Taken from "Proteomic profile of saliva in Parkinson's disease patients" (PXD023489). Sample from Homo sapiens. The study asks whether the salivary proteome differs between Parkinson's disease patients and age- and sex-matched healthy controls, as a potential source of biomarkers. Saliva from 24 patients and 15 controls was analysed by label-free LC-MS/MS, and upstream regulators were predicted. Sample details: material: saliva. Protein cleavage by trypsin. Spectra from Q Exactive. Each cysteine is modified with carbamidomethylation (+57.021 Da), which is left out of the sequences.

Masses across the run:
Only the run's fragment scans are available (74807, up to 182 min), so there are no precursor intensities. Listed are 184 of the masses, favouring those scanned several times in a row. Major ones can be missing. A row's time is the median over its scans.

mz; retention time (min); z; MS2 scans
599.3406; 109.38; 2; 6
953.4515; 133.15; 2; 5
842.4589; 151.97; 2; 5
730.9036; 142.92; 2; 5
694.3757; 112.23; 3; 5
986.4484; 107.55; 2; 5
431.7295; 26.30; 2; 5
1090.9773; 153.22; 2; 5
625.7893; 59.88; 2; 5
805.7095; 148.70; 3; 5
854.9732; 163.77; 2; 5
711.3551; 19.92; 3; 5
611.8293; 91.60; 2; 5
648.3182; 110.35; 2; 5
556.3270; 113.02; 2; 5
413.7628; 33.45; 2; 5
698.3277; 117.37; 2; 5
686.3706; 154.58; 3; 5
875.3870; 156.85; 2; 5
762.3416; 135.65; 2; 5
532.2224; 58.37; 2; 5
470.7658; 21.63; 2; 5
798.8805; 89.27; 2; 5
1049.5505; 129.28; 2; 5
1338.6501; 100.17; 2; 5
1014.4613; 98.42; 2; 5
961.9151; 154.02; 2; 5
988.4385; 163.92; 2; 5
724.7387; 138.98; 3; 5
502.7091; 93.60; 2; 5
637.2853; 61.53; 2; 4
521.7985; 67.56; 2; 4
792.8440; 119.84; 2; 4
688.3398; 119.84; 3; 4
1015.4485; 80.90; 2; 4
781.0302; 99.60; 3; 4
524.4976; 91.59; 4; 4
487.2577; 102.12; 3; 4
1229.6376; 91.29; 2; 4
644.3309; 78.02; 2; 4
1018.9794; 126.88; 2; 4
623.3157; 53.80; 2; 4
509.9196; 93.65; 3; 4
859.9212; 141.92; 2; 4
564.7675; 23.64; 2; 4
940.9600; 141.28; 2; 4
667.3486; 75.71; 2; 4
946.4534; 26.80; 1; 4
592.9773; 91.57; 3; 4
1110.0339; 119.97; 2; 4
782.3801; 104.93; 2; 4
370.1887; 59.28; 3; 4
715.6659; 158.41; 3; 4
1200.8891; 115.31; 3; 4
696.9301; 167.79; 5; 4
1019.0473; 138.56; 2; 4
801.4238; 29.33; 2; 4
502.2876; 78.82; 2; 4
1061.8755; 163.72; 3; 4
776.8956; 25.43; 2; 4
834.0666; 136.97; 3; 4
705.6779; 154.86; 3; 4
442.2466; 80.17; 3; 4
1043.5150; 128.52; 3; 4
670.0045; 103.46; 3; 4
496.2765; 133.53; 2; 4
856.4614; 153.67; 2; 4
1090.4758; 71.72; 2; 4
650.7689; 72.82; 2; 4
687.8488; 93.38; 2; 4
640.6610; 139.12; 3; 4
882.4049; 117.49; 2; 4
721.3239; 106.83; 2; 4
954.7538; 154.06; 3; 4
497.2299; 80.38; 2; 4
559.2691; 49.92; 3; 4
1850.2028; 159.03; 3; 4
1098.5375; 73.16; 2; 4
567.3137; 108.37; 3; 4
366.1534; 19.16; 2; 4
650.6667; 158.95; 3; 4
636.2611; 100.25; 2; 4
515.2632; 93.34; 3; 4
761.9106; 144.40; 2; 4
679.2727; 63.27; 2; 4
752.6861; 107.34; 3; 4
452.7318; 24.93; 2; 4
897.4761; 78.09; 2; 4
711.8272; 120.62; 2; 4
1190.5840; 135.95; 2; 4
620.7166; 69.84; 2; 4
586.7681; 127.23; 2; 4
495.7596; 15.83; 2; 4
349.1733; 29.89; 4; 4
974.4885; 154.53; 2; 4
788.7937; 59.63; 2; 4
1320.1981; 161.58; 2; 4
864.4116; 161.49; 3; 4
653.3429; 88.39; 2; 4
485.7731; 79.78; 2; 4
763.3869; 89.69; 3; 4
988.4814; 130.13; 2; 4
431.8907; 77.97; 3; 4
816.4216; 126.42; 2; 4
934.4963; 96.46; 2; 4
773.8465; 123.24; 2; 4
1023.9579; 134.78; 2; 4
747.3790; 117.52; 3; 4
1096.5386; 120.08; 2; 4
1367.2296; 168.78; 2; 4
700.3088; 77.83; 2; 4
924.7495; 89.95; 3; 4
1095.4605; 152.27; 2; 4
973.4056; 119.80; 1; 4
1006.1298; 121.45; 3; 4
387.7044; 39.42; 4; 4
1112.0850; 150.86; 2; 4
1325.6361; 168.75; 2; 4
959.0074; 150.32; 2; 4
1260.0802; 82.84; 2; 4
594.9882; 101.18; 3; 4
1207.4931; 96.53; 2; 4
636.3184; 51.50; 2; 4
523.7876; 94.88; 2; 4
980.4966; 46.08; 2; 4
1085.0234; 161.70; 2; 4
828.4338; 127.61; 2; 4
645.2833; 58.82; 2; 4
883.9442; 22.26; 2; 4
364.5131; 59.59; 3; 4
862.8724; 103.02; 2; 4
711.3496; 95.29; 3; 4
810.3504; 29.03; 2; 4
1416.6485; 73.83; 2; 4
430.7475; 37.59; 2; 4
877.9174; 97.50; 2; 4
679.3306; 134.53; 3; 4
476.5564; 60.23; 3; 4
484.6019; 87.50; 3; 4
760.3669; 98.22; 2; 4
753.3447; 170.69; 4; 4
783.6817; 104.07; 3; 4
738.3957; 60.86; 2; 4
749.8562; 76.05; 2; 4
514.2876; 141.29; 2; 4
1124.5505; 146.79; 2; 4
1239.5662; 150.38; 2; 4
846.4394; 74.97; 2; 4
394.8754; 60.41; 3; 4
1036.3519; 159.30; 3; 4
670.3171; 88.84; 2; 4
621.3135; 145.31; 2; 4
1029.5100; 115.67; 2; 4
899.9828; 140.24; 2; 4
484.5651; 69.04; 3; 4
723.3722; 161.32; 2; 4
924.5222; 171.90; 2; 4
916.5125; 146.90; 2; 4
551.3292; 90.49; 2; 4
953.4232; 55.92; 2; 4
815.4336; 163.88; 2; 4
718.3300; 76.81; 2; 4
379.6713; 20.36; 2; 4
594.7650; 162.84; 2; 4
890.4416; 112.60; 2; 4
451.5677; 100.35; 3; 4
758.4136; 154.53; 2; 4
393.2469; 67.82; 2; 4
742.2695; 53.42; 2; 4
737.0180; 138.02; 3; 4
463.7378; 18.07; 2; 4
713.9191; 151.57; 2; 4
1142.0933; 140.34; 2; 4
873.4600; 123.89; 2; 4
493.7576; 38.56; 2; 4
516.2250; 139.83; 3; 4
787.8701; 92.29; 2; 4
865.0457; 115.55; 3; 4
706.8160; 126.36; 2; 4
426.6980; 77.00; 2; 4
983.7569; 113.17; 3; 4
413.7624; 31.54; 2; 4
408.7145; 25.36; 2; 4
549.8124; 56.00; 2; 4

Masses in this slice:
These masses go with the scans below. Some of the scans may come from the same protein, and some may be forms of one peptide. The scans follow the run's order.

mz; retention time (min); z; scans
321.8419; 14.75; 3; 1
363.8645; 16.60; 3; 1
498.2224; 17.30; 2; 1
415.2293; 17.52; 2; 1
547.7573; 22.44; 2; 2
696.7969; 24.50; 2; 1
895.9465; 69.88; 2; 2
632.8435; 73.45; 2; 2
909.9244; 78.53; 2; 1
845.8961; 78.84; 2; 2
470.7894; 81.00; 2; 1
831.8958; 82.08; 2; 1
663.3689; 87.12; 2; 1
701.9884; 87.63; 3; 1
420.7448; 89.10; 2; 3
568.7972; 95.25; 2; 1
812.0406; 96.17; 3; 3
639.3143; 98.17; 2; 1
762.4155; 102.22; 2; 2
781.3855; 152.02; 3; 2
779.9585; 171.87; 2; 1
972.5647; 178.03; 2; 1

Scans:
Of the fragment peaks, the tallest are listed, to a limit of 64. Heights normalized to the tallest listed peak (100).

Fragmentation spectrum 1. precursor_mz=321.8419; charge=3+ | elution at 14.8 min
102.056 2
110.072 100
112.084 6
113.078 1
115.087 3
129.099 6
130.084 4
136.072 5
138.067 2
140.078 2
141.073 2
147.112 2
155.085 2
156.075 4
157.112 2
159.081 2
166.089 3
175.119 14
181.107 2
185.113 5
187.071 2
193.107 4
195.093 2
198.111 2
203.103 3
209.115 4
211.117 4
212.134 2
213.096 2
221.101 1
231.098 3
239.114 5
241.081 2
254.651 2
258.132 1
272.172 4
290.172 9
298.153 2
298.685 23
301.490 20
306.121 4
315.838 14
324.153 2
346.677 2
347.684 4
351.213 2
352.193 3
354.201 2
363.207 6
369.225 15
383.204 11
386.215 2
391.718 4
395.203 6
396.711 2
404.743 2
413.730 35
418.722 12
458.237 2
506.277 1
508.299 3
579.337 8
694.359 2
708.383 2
Peak identities:
imm. E: 102.06
imm. H: 110.07
y1: 175.12
internal TE-CO: 203.10
a2: 211.12
b2-H2O: 221.10
internal TE: 231.10
b2: 239.11
y4-NH3++: 254.65
y2: 272.17
y5-NH3++: 290.17
b5++: 298.15
y5++: 298.69
prec-H2O+++: 315.84
b6++: 346.68
y3-H2O: 351.21
y6-H2O++: 354.20
y6++: 363.21
y3: 369.23
b7++: 395.20
y7++: 413.73
internal TEAR: 458.24
y4-NH3: 508.30
y5-NH3: 579.34
y6-NH3: 708.38
Shortlist:
#1 HTEARPPR, 99%
From: Coronin-7 (CORO7, P57737)

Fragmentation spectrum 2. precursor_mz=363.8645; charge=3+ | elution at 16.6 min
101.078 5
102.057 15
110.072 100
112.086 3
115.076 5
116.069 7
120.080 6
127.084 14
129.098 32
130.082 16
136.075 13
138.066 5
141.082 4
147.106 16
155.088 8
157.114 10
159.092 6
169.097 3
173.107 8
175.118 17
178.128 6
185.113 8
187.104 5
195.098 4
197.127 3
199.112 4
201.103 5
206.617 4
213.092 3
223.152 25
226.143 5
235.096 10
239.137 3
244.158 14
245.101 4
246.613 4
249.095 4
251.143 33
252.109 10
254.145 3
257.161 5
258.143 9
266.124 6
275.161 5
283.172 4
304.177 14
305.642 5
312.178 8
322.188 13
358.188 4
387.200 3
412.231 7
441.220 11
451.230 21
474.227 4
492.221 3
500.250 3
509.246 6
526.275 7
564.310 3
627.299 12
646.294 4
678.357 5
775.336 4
Peak identities:
imm. H: 110.07
y3++: 206.62
y2-H2O: 257.16
y2-NH3: 258.14
b3-H2O: 304.18
b3: 322.19
prec-NH3+++: 358.19
y3: 412.23
b4: 451.23
y4-NH3: 509.25
y4: 526.28
b5: 564.31
b6: 678.36
Shortlist:
#1 HLAELNHQK, 98%
From: Prosaposin (PSAP, P07602)

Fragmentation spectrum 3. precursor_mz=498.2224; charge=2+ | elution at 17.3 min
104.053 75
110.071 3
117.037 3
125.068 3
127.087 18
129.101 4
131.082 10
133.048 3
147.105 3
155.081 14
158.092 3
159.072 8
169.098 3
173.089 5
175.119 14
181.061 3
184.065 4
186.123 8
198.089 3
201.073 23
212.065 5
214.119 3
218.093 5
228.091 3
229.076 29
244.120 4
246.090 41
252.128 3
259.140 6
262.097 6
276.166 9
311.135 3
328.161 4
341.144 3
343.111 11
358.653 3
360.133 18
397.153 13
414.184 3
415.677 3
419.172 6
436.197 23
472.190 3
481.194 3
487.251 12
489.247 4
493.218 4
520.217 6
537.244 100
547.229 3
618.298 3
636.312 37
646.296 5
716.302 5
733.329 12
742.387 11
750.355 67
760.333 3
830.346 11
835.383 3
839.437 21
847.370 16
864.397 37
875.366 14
Peak identities:
imm. M: 104.05
y1-NH3: 158.09
y1: 175.12
internal NV-CO: 186.12
internal NV: 214.12
a2: 218.09
b2: 246.09
y2-NH3: 259.14
y2: 276.17
internal NNV: 328.16
b3-NH3: 343.11
b3: 360.13
y3-NH3: 419.17
y3: 436.20
y4-NH3: 520.22
y4: 537.24
y5-H2O: 618.30
y5: 636.31
y6-NH3: 733.33
y6: 750.36
y7-NH3: 847.37
y7: 864.40
Shortlist:
#1 MNNVTCTR, 99%
From: Fatty acid-binding protein 5 (FABP5, Q01469)

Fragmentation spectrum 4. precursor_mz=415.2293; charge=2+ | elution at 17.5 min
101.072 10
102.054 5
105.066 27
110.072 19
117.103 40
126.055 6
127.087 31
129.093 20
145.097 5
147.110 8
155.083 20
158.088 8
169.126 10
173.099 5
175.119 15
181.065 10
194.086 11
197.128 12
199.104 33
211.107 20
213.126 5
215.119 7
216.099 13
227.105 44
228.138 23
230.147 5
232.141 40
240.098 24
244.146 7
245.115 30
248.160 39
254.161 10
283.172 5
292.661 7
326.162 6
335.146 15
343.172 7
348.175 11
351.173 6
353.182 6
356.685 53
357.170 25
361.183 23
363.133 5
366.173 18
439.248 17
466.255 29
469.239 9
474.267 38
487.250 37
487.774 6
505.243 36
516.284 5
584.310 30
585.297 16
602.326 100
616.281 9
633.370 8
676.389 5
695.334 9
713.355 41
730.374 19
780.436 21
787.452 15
Peak identities:
imm. Q: 101.07
imm. E: 102.05
y1: 175.12
b2-NH3: 211.11
y2: 232.14
y5-H2O++: 292.66
y3-H2O: 343.17
y3: 361.18
y4: 474.27
y5-H2O: 584.31
y5-NH3: 585.30
y5: 602.33
y6-NH3: 713.36
Shortlist:
#1 VQQLEGR, 99%
From: Fatty acid-binding protein 5 (FABP5, Q01469)

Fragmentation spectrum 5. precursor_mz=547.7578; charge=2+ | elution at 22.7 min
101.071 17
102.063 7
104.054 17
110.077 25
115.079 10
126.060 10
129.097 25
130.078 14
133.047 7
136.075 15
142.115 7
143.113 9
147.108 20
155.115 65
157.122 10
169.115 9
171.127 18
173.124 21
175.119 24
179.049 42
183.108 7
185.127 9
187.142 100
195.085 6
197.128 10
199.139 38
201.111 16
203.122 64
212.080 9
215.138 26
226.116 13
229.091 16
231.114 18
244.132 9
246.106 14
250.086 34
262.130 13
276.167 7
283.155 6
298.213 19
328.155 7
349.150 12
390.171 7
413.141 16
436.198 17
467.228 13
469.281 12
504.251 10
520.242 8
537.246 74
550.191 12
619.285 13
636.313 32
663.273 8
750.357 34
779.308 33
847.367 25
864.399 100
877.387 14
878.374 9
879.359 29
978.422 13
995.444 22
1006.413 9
Against scan 3, the neutral mass is about 99.07 Da heavier. Shared peaks include scan 3's y1, y2, y3, y4, y5, y6 and y7.
Peak identities:
imm. M: 104.05
y1: 175.12
a2: 203.12
b2: 231.11
y2: 276.17
y3: 436.20
y4: 537.25
y5-NH3: 619.29
y5: 636.31
y6: 750.36
y7-NH3: 847.37
y7: 864.40
y8-NH3: 978.42
y8: 995.44
Shortlist:
#1 VMNNVTCTR, 99%
From: Fatty acid-binding protein 5 (FABP5, Q01469)

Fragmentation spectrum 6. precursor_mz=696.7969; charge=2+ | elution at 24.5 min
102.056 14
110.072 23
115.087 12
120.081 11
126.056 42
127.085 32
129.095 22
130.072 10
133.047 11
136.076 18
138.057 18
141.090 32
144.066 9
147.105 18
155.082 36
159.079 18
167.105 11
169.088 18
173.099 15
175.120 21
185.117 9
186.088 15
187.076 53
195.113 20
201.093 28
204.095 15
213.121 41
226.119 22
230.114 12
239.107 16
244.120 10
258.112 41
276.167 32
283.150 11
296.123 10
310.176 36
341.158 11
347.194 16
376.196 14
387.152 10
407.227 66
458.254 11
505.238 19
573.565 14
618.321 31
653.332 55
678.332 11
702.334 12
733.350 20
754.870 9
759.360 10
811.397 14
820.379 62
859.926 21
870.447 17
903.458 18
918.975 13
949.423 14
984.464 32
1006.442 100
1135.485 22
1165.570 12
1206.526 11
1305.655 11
Peak identities:
imm. E: 102.06
a2: 159.08
y1: 175.12
a3: 230.11
b3: 258.11
y3: 376.20
b4: 387.15
y4: 505.24
y5: 618.32
y6: 733.35
y7: 820.38
y8: 949.42
y9: 1006.44
y10: 1135.49
y11: 1206.53
Shortlist:
#1 ADAEGESDLENSR, 99%
From: Talin-1 (TLN1, Q9Y490)

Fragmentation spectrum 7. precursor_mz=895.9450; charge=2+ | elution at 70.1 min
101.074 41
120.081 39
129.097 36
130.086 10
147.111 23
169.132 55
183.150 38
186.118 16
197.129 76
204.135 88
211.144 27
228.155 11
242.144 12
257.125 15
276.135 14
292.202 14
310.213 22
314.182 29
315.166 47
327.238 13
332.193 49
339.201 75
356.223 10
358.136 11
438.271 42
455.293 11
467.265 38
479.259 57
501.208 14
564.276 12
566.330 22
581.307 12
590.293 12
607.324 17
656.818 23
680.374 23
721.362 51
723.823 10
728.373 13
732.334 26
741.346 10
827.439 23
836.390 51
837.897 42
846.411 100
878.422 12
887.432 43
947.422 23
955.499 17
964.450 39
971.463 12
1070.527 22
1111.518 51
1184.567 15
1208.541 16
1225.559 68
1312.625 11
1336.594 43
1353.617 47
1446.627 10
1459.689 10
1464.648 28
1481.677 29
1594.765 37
Peak identities:
imm. F: 120.08
y1-NH3: 130.09
y1: 147.11
a2: 169.13
internal PL-CO: 183.15
b2: 197.13
y2: 204.14
internal PL: 211.14
internal QQ: 257.13
internal FQ: 276.14
b3-H2O: 292.20
b3: 310.21
y3-H2O: 314.18
y3-NH3: 315.17
y3: 332.19
internal PLQ: 339.20
internal QDN: 358.14
b4: 438.27
y4: 479.26
b5: 566.33
internal PLQQN: 581.31
y5-NH3: 590.29
y5: 607.32
b6: 680.37
y6: 721.36
internal PLQQNF: 728.37
y12-H2O++: 732.33
y12++: 741.35
b7: 827.44
y7: 836.39
y14-NH3++: 837.90
y14++: 846.41
prec-NH3++: 887.43
y8-NH3: 947.42
b8: 955.50
y8: 964.45
b9: 1070.53
y9: 1111.52
b10: 1184.57
y10-NH3: 1208.54
y10: 1225.56
b11: 1312.63
y11-NH3: 1336.59
y11: 1353.62
b12: 1459.69
y12-NH3: 1464.65
y12: 1481.68
y13: 1594.77
Shortlist:
#1 VPLQQNFQDNQFQGK, 99%
From: Neutrophil gelatinase-associated lipocalin (LCN2, P80188)

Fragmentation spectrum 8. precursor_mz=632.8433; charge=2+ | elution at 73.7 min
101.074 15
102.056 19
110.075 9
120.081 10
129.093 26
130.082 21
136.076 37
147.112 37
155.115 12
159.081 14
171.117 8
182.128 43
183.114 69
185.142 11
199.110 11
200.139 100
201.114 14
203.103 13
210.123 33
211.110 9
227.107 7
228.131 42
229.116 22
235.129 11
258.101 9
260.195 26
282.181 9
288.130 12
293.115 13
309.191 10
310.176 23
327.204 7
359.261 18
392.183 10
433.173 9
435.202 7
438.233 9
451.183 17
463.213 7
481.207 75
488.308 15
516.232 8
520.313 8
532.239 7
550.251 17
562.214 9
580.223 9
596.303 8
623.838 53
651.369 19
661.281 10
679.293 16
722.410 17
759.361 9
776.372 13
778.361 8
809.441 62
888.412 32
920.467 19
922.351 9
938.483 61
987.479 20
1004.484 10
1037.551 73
Peak identities:
imm. E: 102.06
imm. Y: 136.08
y1: 147.11
a2: 200.14
b2-H2O: 210.12
b2-NH3: 211.11
b2: 228.13
internal VE: 229.12
y2: 260.20
internal YE: 293.12
b3-H2O: 309.19
b3-NH3: 310.18
b3: 327.20
y3: 359.26
internal YEV: 392.18
b4-H2O: 438.23
internal ESAY: 451.18
y4: 488.31
b6-H2O: 596.30
prec-H2O++: 623.84
y5: 651.37
y6: 722.41
b7-H2O: 759.36
y7: 809.44
b8-H2O: 888.41
y8-H2O: 920.47
y8: 938.48
b9-H2O: 987.48
y9: 1037.55
Shortlist:
#1 QVVESAYEVIK, 99%
From: L-lactate dehydrogenase A chain (LDHA, P00338)

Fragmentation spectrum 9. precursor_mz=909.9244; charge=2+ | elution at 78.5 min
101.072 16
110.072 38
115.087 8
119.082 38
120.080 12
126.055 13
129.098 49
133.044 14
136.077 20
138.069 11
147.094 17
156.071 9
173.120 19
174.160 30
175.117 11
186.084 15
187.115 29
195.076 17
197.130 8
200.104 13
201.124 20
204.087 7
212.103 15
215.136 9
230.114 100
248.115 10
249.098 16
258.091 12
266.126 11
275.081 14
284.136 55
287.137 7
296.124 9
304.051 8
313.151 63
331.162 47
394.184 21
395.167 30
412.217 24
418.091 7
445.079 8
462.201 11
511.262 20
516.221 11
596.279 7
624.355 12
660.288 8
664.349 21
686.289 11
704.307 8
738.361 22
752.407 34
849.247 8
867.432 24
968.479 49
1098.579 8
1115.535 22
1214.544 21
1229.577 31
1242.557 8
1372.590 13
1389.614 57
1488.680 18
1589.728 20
Peak identities:
imm. Q: 101.07
imm. H: 110.07
imm. F: 120.08
imm. C(cam): 133.04
internal TV: 201.12
b2-H2O: 212.10
b2: 230.11
y2-H2O: 266.13
internal CN: 275.08
y2: 284.14
b3-H2O: 313.15
b3: 331.16
y3-H2O: 394.18
y3-NH3: 395.17
b4-H2O: 412.22
y4: 511.26
y5: 624.36
b6-H2O: 686.29
b6: 704.31
y7: 752.41
y8: 867.43
y9: 968.48
y10: 1115.54
y11: 1229.58
y12-NH3: 1372.59
y12: 1389.61
y13: 1488.68
y14: 1589.73
Shortlist:
#1 TQTVCNFTDGALVQHQ, 99%
From: Fatty acid-binding protein 5 (FABP5, Q01469) (or a close relative)

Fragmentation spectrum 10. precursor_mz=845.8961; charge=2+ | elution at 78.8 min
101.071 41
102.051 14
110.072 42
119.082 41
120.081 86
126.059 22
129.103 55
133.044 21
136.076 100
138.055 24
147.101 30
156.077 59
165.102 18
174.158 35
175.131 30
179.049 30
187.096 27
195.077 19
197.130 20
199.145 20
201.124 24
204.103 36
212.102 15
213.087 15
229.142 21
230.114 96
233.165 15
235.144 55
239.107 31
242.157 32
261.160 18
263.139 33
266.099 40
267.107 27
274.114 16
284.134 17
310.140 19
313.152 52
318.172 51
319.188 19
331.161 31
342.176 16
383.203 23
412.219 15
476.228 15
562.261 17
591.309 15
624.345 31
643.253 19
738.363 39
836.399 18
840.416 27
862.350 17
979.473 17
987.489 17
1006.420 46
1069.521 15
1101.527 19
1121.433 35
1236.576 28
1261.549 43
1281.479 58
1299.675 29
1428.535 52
Relative to scan 9, this peptide measures about 128.06 Da lighter. The peaks in common include scan 9's b2 and b3. Shifted by that mass: that scan's y2 to 156.08 (y1 here), y4 to 383.20 (y3 here), y7 to 624.35 (y6 here), y9 to 840.42 (y8 here), y10 to 987.49 (y9 here).
Peak identities:
imm. Q: 101.07
imm. H: 110.07
imm. F: 120.08
imm. C(cam): 133.04
y1: 156.08
b2-H2O: 212.10
b2-NH3: 213.09
b2: 230.11
y2-NH3: 267.11
y2: 284.13
b3-H2O: 313.15
b3: 331.16
y3: 383.20
b4-H2O: 412.22
y6: 624.35
y8: 840.42
y9: 987.49
y10: 1101.53
y11: 1261.55
Shortlist:
#1 TQTVCNFTDGALVQH, 99%
From: Fatty acid-binding protein 5 (FABP5, Q01469) (or a close relative)

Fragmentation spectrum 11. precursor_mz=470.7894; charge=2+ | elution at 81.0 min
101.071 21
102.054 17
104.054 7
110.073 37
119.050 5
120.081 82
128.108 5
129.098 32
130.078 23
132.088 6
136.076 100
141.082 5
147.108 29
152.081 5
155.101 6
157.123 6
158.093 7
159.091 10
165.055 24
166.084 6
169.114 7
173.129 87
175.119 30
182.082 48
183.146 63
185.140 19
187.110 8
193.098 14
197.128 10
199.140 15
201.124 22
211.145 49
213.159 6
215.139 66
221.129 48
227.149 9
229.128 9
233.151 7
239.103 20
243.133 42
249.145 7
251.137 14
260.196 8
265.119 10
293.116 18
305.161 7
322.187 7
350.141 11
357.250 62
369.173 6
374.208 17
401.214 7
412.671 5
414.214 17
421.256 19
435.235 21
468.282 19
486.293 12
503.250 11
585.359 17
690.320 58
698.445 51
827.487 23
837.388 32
Peak identities:
imm. E: 102.05
a2: 215.14
b2: 243.13
y2: 260.20
y3: 357.25
y4-H2O: 468.28
y4: 486.29
y5: 585.36
y6: 698.45
y7: 827.49
Shortlist:
#1 LELVEPIK, 99%
From: Prosaposin (PSAP, P07602)

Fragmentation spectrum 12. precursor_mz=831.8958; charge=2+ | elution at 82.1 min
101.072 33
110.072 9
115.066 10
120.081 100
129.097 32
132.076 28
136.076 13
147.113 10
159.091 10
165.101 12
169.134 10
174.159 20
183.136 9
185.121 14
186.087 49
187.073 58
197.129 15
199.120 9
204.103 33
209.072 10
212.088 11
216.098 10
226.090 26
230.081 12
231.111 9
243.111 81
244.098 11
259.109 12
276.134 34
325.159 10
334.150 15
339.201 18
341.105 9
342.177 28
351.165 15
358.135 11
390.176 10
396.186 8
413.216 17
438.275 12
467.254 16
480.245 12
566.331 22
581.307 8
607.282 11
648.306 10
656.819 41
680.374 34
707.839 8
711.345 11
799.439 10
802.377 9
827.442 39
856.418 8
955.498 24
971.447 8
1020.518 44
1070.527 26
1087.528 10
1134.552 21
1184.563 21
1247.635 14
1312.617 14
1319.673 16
Relative to scan 7, the neutral mass is about 128.10 Da lighter. Shared peaks include that scan's b4, b5, b6, b7, b8, b9, b10 and b11. Moved by the same mass: that scan's y4 to 351.17 (y3 here).
Peak identities:
imm. Q: 101.07
imm. F: 120.08
a2: 169.13
y2-H2O: 186.09
y2-NH3: 187.07
b2: 197.13
internal PLQ: 339.20
y3: 351.17
internal QDN: 358.14
internal QNF: 390.18
b4: 438.28
b5: 566.33
internal PLQQN: 581.31
b6: 680.37
b7: 827.44
b8: 955.50
b9: 1070.53
b10: 1184.56
b11: 1312.62
Shortlist:
#1 VPLQQNFQDNQFQG, 99%
From: Neutrophil gelatinase-associated lipocalin (LCN2, P80188)

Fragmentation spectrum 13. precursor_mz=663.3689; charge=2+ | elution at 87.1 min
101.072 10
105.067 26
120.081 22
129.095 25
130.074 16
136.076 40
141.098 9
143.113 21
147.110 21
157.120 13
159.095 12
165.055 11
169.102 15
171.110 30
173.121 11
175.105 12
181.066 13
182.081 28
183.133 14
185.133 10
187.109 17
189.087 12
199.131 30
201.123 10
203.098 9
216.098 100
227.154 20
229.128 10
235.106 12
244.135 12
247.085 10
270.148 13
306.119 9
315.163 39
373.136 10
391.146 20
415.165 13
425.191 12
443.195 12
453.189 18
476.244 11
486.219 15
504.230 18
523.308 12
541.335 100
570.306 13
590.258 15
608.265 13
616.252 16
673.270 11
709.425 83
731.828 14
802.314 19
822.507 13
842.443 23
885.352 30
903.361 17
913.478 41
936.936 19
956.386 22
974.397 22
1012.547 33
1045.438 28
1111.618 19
Peak identities:
b2: 189.09
b4-H2O: 373.14
b4: 391.15
b5-H2O: 486.22
b5: 504.23
y5: 541.34
y7: 709.43
y8: 822.51
Shortlist:
#1 STSDLIPAPPLSK, 99%
From: Neutrophil gelatinase-associated lipocalin (LCN2, P80188)

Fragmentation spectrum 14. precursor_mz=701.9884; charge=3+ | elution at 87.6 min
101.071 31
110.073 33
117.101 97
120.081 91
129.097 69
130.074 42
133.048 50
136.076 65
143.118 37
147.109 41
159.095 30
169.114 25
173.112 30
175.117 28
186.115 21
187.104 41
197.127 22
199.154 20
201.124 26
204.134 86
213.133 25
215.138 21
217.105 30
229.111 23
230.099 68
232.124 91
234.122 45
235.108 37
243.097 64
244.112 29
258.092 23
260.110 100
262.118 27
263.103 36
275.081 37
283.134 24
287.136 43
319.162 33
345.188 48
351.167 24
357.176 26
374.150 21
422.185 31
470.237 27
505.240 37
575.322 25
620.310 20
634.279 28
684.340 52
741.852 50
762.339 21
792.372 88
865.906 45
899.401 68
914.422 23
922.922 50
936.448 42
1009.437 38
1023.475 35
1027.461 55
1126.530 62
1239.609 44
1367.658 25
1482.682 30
Peak identities:
imm. Q: 101.07
imm. H: 110.07
imm. F: 120.08
y2-NH3: 187.10
y2: 204.13
internal NF-CO: 234.12
b2: 260.11
internal NF: 262.12
internal CN: 275.08
y3: 319.16
internal DGAL: 357.18
b3: 374.15
y4: 505.24
y10++: 620.31
y5: 634.28
y12++: 684.34
y13++: 741.85
y6: 762.34
y14++: 792.37
y15++: 865.91
y7: 899.40
y16-NH3++: 914.42
y16++: 922.92
y8-H2O: 1009.44
y8: 1027.46
y9: 1126.53
y10: 1239.61
y12: 1367.66
y13: 1482.68
Shortlist:
#1 VCNFTDGALVQHQEWDGK, 99%
From: Fatty acid-binding protein 5 (FABP5, Q01469) (or a close relative)

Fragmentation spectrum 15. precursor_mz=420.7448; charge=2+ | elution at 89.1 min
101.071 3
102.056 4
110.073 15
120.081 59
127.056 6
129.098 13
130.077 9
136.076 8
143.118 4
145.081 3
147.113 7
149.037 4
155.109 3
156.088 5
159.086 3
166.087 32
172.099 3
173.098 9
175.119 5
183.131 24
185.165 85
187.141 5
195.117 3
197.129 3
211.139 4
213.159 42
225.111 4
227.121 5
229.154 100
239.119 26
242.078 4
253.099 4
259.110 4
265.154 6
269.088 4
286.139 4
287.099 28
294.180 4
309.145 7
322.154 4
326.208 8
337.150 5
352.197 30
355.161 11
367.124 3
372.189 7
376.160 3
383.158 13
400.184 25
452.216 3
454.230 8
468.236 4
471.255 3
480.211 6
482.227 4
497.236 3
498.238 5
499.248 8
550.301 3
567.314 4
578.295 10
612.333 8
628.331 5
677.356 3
Peak identities: none made
Shortlist: no reliable match

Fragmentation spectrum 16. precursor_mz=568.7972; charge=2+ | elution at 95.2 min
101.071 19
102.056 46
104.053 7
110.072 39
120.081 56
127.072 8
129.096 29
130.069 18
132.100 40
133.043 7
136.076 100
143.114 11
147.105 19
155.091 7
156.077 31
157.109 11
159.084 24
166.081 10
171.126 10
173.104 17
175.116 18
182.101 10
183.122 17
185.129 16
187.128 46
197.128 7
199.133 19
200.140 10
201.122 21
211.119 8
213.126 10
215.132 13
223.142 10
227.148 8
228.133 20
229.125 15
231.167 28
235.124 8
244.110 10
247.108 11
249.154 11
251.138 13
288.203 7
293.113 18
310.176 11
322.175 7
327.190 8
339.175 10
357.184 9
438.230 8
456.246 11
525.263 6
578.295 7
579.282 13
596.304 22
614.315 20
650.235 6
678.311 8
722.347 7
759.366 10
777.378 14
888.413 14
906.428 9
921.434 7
Relative to scan 8, the neutral mass is about 128.09 Da lighter. Recurring here: that scan's b2. Shifted by that mass: that scan's y2 to 132.10 (y1 here), y3 to 231.17 (y2 here).
Peak identities:
a1: 101.07
imm. E: 102.06
y1: 132.10
imm. Y: 136.08
a2: 200.14
b2: 228.13
y2: 231.17
b3-NH3: 310.18
b4-H2O: 438.23
b4: 456.25
b5-H2O: 525.26
b6-H2O: 596.30
b6: 614.32
b7-H2O: 759.37
b7: 777.38
b8-H2O: 888.41
b8: 906.43
Shortlist:
#1 QVVESAYEVI, 99%
From: L-lactate dehydrogenase A chain (LDHA, P00338)

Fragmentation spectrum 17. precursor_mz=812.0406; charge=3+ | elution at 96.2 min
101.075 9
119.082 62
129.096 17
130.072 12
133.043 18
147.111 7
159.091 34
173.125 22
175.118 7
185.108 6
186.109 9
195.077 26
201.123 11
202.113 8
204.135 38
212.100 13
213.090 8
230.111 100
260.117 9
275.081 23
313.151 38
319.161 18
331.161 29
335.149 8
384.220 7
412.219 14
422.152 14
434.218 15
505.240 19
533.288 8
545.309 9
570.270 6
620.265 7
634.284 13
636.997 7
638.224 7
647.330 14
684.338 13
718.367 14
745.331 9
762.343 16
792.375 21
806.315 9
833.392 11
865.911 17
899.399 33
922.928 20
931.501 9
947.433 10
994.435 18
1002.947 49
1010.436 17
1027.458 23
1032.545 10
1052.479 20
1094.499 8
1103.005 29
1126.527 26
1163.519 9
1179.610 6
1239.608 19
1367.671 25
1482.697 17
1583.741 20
Against scan 14, this peptide measures about 330.16 Da heavier. Shared peaks include that scan's y9, y10, y12, y12++, y13, y14++, y15++ and y16++.
Peak identities:
imm. C(cam): 133.04
y1: 147.11
imm. W: 159.09
internal TV: 201.12
y2: 204.14
b2-H2O: 212.10
b2-NH3: 213.09
b2: 230.11
internal CN: 275.08
b3-H2O: 313.15
y3: 319.16
b3: 331.16
b4-H2O: 412.22
internal CNF: 422.15
y4: 505.24
y5: 634.28
y12++: 684.34
y6: 762.34
y14++: 792.38
y15++: 865.91
y7: 899.40
y16++: 922.93
y17-NH3++: 994.44
y17++: 1002.95
y8-NH3: 1010.44
y8: 1027.46
y18++: 1052.48
y19-NH3++: 1094.50
y19++: 1103.01
y9: 1126.53
y10: 1239.61
y12: 1367.67
y13: 1482.70
y14: 1583.74
Shortlist:
#1 TQTVCNFTDGALVQHQEWDGK, 99%
From: Fatty acid-binding protein 5 (FABP5, Q01469) (or a close relative)

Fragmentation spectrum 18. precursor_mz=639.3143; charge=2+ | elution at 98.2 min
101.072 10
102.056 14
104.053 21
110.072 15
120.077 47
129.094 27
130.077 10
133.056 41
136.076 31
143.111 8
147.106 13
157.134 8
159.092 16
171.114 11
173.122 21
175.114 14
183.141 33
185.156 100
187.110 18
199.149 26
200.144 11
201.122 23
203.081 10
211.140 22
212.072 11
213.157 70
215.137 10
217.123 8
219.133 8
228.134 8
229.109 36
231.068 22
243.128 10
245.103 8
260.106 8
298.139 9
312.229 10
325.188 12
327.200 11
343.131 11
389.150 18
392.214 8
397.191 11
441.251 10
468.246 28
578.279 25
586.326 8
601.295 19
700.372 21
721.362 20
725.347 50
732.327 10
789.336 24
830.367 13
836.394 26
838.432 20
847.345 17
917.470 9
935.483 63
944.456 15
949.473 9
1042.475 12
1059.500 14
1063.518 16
Peak identities:
y1-H2O: 102.06
imm. M: 104.05
y2-H2O: 201.12
b2: 213.16
y2: 219.13
b3: 312.23
b5: 601.30
b6: 700.37
b9-NH3: 1042.48
b9: 1059.50
Shortlist:
#1 LVVECVMNNVT, 99%
From: Fatty acid-binding protein 5 (FABP5, Q01469)

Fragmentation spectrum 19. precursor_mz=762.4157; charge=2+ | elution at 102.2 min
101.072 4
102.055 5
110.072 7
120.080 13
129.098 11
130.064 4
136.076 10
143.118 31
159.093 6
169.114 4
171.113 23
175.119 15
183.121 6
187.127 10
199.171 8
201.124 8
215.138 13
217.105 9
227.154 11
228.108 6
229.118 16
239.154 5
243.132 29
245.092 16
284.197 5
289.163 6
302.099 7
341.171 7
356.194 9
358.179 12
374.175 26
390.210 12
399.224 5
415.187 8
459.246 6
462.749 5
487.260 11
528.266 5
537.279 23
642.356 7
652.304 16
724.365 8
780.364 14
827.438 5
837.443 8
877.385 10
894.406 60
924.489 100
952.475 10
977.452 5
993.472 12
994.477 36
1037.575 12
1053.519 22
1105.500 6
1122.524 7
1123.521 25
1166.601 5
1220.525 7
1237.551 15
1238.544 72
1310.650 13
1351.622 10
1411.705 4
Peak identities:
imm. Q: 101.07
imm. E: 102.06
y1: 175.12
a2: 215.14
b2: 243.13
b3: 374.18
y9++: 462.75
b4: 487.26
y6: 642.36
y8: 827.44
y9: 924.49
y10: 1037.58
Shortlist:
#1 LEMLLPGQPEAVAR, 99%
From: Glutathione synthetase (GSS, P48637)

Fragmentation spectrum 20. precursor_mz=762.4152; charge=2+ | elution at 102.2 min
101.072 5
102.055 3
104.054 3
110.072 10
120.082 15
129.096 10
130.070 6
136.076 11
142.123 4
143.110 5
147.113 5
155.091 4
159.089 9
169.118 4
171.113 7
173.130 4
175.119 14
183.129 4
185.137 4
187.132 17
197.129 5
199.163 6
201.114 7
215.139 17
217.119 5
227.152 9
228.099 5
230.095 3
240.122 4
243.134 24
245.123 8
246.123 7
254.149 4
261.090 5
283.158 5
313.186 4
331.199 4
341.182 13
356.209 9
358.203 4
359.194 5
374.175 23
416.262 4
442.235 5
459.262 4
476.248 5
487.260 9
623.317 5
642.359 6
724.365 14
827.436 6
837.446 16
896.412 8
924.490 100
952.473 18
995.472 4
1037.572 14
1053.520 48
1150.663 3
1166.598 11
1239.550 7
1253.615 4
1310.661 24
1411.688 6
The same precursor as scan 19 and at about the same time. Recurring here: scan 19's b2, b3, b4, y1, y6, y8, y9 and y10.
Peak identities:
imm. Q: 101.07
imm. E: 102.06
imm. M: 104.05
y1: 175.12
a2: 215.14
b2: 243.13
b3: 374.18
y4: 416.26
a4: 459.26
b4: 487.26
y6: 642.36
y8: 827.44
y9: 924.49
y10: 1037.57
y11: 1150.66
Shortlist:
#1 LEMLLPGQPEAVAR, 99%
From: Glutathione synthetase (GSS, P48637)

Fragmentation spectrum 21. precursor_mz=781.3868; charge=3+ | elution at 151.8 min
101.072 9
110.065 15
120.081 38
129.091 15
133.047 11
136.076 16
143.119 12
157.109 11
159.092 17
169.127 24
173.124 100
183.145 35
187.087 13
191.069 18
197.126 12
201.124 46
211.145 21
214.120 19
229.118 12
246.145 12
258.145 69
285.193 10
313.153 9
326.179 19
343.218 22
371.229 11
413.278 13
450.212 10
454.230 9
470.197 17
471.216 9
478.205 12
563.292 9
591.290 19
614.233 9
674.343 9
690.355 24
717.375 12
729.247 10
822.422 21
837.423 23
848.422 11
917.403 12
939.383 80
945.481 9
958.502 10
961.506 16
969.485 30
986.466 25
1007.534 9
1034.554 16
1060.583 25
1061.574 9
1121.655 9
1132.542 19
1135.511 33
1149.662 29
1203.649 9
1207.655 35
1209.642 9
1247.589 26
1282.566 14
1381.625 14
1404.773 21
Peak identities:
imm. Q: 101.07
imm. F: 120.08
y2: 191.07
b2: 201.12
b3: 258.15
b4: 371.23
internal LPEN: 454.23
internal PENH: 478.21
internal PENHI: 591.29
internal PENHIV: 690.36
y6: 729.25
b8: 848.42
y8: 939.38
b9: 961.51
y17++: 986.47
b10: 1060.58
y10: 1135.51
b11: 1207.66
y11: 1282.57
y12: 1381.63
Shortlist:
#1 SLGLPENHIVFPVPIDQCIDG, carrying a sodium ion in place of a proton (+21.982 Da) at an undetermined site, 90%
From: Neutrophil gelatinase-associated lipocalin (LCN2, P80188)

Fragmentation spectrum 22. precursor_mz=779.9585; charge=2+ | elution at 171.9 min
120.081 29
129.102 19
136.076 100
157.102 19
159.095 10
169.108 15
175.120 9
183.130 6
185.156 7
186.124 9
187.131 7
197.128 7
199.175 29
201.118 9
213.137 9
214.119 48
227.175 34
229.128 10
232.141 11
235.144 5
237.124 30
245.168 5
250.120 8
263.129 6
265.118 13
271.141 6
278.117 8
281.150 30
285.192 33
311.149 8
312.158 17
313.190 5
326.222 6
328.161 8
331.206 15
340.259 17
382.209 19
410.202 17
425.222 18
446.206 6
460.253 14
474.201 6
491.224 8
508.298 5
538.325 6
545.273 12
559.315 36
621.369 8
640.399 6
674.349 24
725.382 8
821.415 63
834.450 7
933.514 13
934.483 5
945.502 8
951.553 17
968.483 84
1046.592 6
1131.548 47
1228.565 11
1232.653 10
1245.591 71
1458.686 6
Peak identities:
imm. Y: 136.08
b2: 227.18
y2: 281.15
b3: 340.26
b6: 640.40
b9: 951.55
Shortlist:
#1 LLIVSNPVDILTYV, 50%
#2 LIIVSNPVDILTYV, 20%
The I/L forms fit the peaks equally well.
From: L-lactate dehydrogenase A chain (LDHA, P00338) (or a close relative), if the peptide is right

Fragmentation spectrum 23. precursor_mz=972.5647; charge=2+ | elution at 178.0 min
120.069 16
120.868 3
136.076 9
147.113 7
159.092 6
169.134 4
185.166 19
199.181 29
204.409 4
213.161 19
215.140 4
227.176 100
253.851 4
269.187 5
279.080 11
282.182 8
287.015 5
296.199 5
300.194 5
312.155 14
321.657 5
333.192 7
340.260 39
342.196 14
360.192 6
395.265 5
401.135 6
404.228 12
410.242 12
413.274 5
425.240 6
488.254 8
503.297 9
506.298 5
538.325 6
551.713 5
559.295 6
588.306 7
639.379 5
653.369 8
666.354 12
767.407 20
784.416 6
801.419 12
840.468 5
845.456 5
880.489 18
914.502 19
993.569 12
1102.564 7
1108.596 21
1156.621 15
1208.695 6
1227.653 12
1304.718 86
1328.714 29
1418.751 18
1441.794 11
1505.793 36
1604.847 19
Peak identities:
imm. Y: 136.08
y1: 147.11
imm. W: 159.09
internal IV-CO: 185.17
a2: 199.18
internal IV: 213.16
internal LT: 215.14
b2: 227.18
internal PVD: 312.16
y2: 333.19
b3: 340.26
y3: 404.23
internal LIVS: 413.27
internal PVDI: 425.24
y4: 503.30
internal PVDIL: 538.33
y5: 666.35
y6: 767.41
y7: 880.49
y8: 993.57
y9: 1108.60
y11: 1304.72
y12: 1418.75
y13: 1505.79
y14: 1604.85
Shortlist:
#1 LLIVSNPVDILTYVAWK, 95%
From: L-lactate dehydrogenase A chain (LDHA, P00338) (or a close relative)

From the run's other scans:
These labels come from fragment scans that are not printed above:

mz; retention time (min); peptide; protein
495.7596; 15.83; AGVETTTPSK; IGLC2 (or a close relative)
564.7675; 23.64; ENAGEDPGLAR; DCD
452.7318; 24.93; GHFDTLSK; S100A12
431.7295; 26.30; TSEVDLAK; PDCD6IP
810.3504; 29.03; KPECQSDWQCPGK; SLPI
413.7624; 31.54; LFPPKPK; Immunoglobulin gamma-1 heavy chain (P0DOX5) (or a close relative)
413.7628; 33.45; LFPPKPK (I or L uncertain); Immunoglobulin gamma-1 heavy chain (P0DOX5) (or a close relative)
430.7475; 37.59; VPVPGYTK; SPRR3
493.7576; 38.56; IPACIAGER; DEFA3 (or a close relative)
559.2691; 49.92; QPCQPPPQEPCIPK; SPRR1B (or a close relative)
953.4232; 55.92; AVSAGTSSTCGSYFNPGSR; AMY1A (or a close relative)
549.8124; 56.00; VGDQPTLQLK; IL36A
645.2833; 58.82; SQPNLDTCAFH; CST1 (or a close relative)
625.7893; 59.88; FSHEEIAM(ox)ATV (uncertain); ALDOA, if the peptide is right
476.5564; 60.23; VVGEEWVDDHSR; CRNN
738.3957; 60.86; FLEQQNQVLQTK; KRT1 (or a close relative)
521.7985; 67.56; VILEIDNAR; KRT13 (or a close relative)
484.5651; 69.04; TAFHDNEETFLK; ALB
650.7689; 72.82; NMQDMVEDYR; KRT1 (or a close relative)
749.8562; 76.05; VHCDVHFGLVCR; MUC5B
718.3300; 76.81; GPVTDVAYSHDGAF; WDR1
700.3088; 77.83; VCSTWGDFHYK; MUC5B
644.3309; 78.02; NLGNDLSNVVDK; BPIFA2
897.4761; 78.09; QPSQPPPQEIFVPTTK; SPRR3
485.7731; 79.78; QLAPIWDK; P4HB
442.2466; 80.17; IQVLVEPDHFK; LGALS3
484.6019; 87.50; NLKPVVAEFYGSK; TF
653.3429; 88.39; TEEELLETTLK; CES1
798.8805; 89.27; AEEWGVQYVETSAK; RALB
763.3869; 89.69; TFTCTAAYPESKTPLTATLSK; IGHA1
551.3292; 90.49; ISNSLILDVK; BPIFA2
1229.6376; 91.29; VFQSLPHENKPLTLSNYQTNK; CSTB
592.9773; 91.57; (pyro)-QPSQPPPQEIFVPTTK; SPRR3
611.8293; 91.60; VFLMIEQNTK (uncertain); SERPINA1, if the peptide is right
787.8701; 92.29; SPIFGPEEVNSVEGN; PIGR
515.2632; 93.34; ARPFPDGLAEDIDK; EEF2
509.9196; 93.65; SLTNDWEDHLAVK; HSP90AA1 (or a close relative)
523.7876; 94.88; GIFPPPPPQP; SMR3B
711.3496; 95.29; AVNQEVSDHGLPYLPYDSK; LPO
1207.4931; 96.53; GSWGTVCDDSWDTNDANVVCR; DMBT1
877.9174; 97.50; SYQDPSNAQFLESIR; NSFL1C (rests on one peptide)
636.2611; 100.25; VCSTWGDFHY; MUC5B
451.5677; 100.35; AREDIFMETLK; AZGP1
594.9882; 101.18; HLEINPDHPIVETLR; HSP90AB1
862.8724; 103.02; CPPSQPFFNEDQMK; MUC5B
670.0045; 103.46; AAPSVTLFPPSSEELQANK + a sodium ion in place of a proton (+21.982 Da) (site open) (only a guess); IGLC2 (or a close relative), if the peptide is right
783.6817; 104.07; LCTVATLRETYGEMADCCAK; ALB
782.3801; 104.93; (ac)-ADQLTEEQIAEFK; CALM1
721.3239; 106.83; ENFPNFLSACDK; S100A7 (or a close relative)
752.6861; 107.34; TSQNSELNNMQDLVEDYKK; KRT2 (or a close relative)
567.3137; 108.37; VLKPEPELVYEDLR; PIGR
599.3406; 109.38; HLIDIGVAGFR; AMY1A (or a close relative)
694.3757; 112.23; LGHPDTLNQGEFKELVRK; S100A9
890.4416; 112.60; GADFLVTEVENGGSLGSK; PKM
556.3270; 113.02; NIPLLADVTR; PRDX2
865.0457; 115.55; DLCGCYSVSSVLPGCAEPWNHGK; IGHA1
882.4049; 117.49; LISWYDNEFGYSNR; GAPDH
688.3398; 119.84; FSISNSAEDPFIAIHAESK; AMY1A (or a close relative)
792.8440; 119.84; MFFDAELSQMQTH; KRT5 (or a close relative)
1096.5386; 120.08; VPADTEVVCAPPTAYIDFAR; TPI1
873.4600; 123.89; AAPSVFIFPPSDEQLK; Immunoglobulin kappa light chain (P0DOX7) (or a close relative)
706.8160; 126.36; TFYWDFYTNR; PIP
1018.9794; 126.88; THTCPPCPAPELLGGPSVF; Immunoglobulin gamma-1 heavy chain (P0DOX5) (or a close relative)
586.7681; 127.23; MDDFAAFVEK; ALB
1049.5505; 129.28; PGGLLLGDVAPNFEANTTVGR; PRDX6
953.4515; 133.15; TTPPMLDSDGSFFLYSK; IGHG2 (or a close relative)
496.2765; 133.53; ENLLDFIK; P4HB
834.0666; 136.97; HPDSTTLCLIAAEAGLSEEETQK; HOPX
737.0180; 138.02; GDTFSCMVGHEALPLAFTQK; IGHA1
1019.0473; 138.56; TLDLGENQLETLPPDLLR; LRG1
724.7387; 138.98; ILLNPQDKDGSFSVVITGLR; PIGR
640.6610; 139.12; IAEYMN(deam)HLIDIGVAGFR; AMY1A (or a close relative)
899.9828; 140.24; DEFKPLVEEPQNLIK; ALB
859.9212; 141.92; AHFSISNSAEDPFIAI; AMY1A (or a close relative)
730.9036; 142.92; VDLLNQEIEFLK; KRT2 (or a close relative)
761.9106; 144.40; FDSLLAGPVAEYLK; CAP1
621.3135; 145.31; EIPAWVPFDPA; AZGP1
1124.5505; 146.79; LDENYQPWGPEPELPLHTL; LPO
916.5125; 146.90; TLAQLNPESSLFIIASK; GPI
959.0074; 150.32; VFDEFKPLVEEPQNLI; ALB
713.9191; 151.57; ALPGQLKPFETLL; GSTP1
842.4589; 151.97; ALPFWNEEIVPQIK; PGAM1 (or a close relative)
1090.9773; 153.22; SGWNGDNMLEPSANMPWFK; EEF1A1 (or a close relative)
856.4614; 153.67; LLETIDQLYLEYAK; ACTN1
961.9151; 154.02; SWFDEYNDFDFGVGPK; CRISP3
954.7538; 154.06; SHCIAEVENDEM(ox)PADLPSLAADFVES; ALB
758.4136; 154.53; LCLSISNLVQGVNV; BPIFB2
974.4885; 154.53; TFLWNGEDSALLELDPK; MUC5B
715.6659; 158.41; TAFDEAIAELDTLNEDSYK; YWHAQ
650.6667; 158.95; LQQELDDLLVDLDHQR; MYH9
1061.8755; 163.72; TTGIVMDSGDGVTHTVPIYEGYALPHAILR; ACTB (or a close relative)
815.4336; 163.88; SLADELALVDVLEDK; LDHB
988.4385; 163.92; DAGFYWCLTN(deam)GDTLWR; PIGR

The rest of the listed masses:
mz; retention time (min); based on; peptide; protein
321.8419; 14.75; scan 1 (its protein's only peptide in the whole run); HTEARPPR; CORO7 (rests on one peptide)
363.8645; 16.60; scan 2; HLAELNHQK; PSAP
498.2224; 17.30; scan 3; MNNVTCTR; FABP5
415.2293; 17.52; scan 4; VQQLEGR; FABP5
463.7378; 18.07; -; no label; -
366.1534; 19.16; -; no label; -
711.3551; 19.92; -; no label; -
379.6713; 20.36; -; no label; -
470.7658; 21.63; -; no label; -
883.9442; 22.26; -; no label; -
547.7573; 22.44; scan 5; VMNNVTCTR; FABP5
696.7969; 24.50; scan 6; ADAEGESDLENSR; TLN1
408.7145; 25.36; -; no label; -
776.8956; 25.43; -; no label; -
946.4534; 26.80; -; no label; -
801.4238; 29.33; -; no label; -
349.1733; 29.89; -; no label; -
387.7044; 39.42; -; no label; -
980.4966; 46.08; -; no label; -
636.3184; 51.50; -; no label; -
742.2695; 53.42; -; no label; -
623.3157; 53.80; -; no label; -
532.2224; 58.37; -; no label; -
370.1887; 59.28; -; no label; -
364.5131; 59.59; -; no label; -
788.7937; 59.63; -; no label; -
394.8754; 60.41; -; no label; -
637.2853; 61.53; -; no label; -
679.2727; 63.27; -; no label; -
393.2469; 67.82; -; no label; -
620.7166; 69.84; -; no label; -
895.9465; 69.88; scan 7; VPLQQNFQDNQFQGK; LCN2
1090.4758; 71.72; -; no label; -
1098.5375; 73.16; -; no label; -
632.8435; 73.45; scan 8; QVVESAYEVIK; LDHA
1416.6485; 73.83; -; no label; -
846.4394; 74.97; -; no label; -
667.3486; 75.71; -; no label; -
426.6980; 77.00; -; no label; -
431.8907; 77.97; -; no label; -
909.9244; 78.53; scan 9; TQTVCNFTDGALVQHQ; FABP5 (or a close relative)
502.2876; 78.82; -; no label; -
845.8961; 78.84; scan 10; TQTVCNFTDGALVQH; FABP5 (or a close relative)
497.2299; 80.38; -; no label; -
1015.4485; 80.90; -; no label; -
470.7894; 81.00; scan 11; LELVEPIK; PSAP
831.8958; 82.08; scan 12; VPLQQNFQDNQFQG; LCN2
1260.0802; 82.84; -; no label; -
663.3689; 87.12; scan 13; STSDLIPAPPLSK; LCN2
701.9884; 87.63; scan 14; VCNFTDGALVQHQEWDGK; FABP5 (or a close relative)
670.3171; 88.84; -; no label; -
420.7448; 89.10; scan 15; no label; -
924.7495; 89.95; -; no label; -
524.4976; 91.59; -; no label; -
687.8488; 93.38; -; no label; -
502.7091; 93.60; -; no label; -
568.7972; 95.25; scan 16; QVVESAYEVI; LDHA
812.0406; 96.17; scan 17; TQTVCNFTDGALVQHQEWDGK; FABP5 (or a close relative)
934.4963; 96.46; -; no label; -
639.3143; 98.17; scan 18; LVVECVMNNVT; FABP5
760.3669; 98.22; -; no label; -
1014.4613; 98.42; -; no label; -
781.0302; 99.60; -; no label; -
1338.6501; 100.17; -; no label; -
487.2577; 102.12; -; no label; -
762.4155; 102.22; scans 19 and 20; LEMLLPGQPEAVAR; GSS
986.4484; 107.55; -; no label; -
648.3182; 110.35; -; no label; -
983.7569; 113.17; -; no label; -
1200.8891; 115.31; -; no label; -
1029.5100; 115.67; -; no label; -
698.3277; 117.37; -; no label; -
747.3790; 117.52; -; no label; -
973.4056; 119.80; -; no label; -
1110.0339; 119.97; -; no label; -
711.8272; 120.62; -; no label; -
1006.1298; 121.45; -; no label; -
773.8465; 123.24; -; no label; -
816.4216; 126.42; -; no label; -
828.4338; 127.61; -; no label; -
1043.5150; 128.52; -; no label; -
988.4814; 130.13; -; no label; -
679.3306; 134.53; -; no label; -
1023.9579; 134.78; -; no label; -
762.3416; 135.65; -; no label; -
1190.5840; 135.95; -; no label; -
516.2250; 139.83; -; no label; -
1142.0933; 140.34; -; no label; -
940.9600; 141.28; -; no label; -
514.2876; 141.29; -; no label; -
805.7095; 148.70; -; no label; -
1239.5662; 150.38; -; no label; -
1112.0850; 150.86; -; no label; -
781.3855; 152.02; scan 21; SLGLPENHIVFPVPIDQCIDG with a sodium ion in place of a proton (+21.982 Da); the site is not settled; LCN2
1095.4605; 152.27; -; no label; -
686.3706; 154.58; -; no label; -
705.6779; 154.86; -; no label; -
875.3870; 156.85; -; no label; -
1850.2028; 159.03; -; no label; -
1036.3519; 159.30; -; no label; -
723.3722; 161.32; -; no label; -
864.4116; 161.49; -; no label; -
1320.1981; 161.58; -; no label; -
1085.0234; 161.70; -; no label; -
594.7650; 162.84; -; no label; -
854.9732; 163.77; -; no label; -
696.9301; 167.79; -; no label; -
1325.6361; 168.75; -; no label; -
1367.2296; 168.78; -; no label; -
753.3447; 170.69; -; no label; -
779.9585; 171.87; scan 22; LLIVSNPVDILTYV (uncertain); LDHA (or a close relative), if the peptide is right
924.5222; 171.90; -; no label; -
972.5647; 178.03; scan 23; LLIVSNPVDILTYVAWK; LDHA (or a close relative)

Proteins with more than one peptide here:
- Scans 2 and 11: 2 peptides of Prosaposin (PSAP, P07602). These scans cover residues 144-152 and 296-303 of its 524 residues.
- Scans 3, 4, 5, 9, 10, 14, 17 and 18: 8 peptides of Fatty acid-binding protein 5 (FABP5, Q01469). These scans cover residues 4-10, 83-103 and 116-129 of its 135 residues. 4 of the peptides could also come from a close relative.
- Scans 7, 12, 13 and 21: 4 peptides of Neutrophil gelatinase-associated lipocalin (LCN2, P80188). These scans cover residues 23-50 and 178-198 of its 198 residues.
- Scans 8, 16 and 23: 3 peptides of L-lactate dehydrogenase A chain (LDHA, P00338). These scans cover residues 133-149 and 233-243 of its 332 residues. 1 of the peptides could also come from a close relative. Scan 22 may belong here too.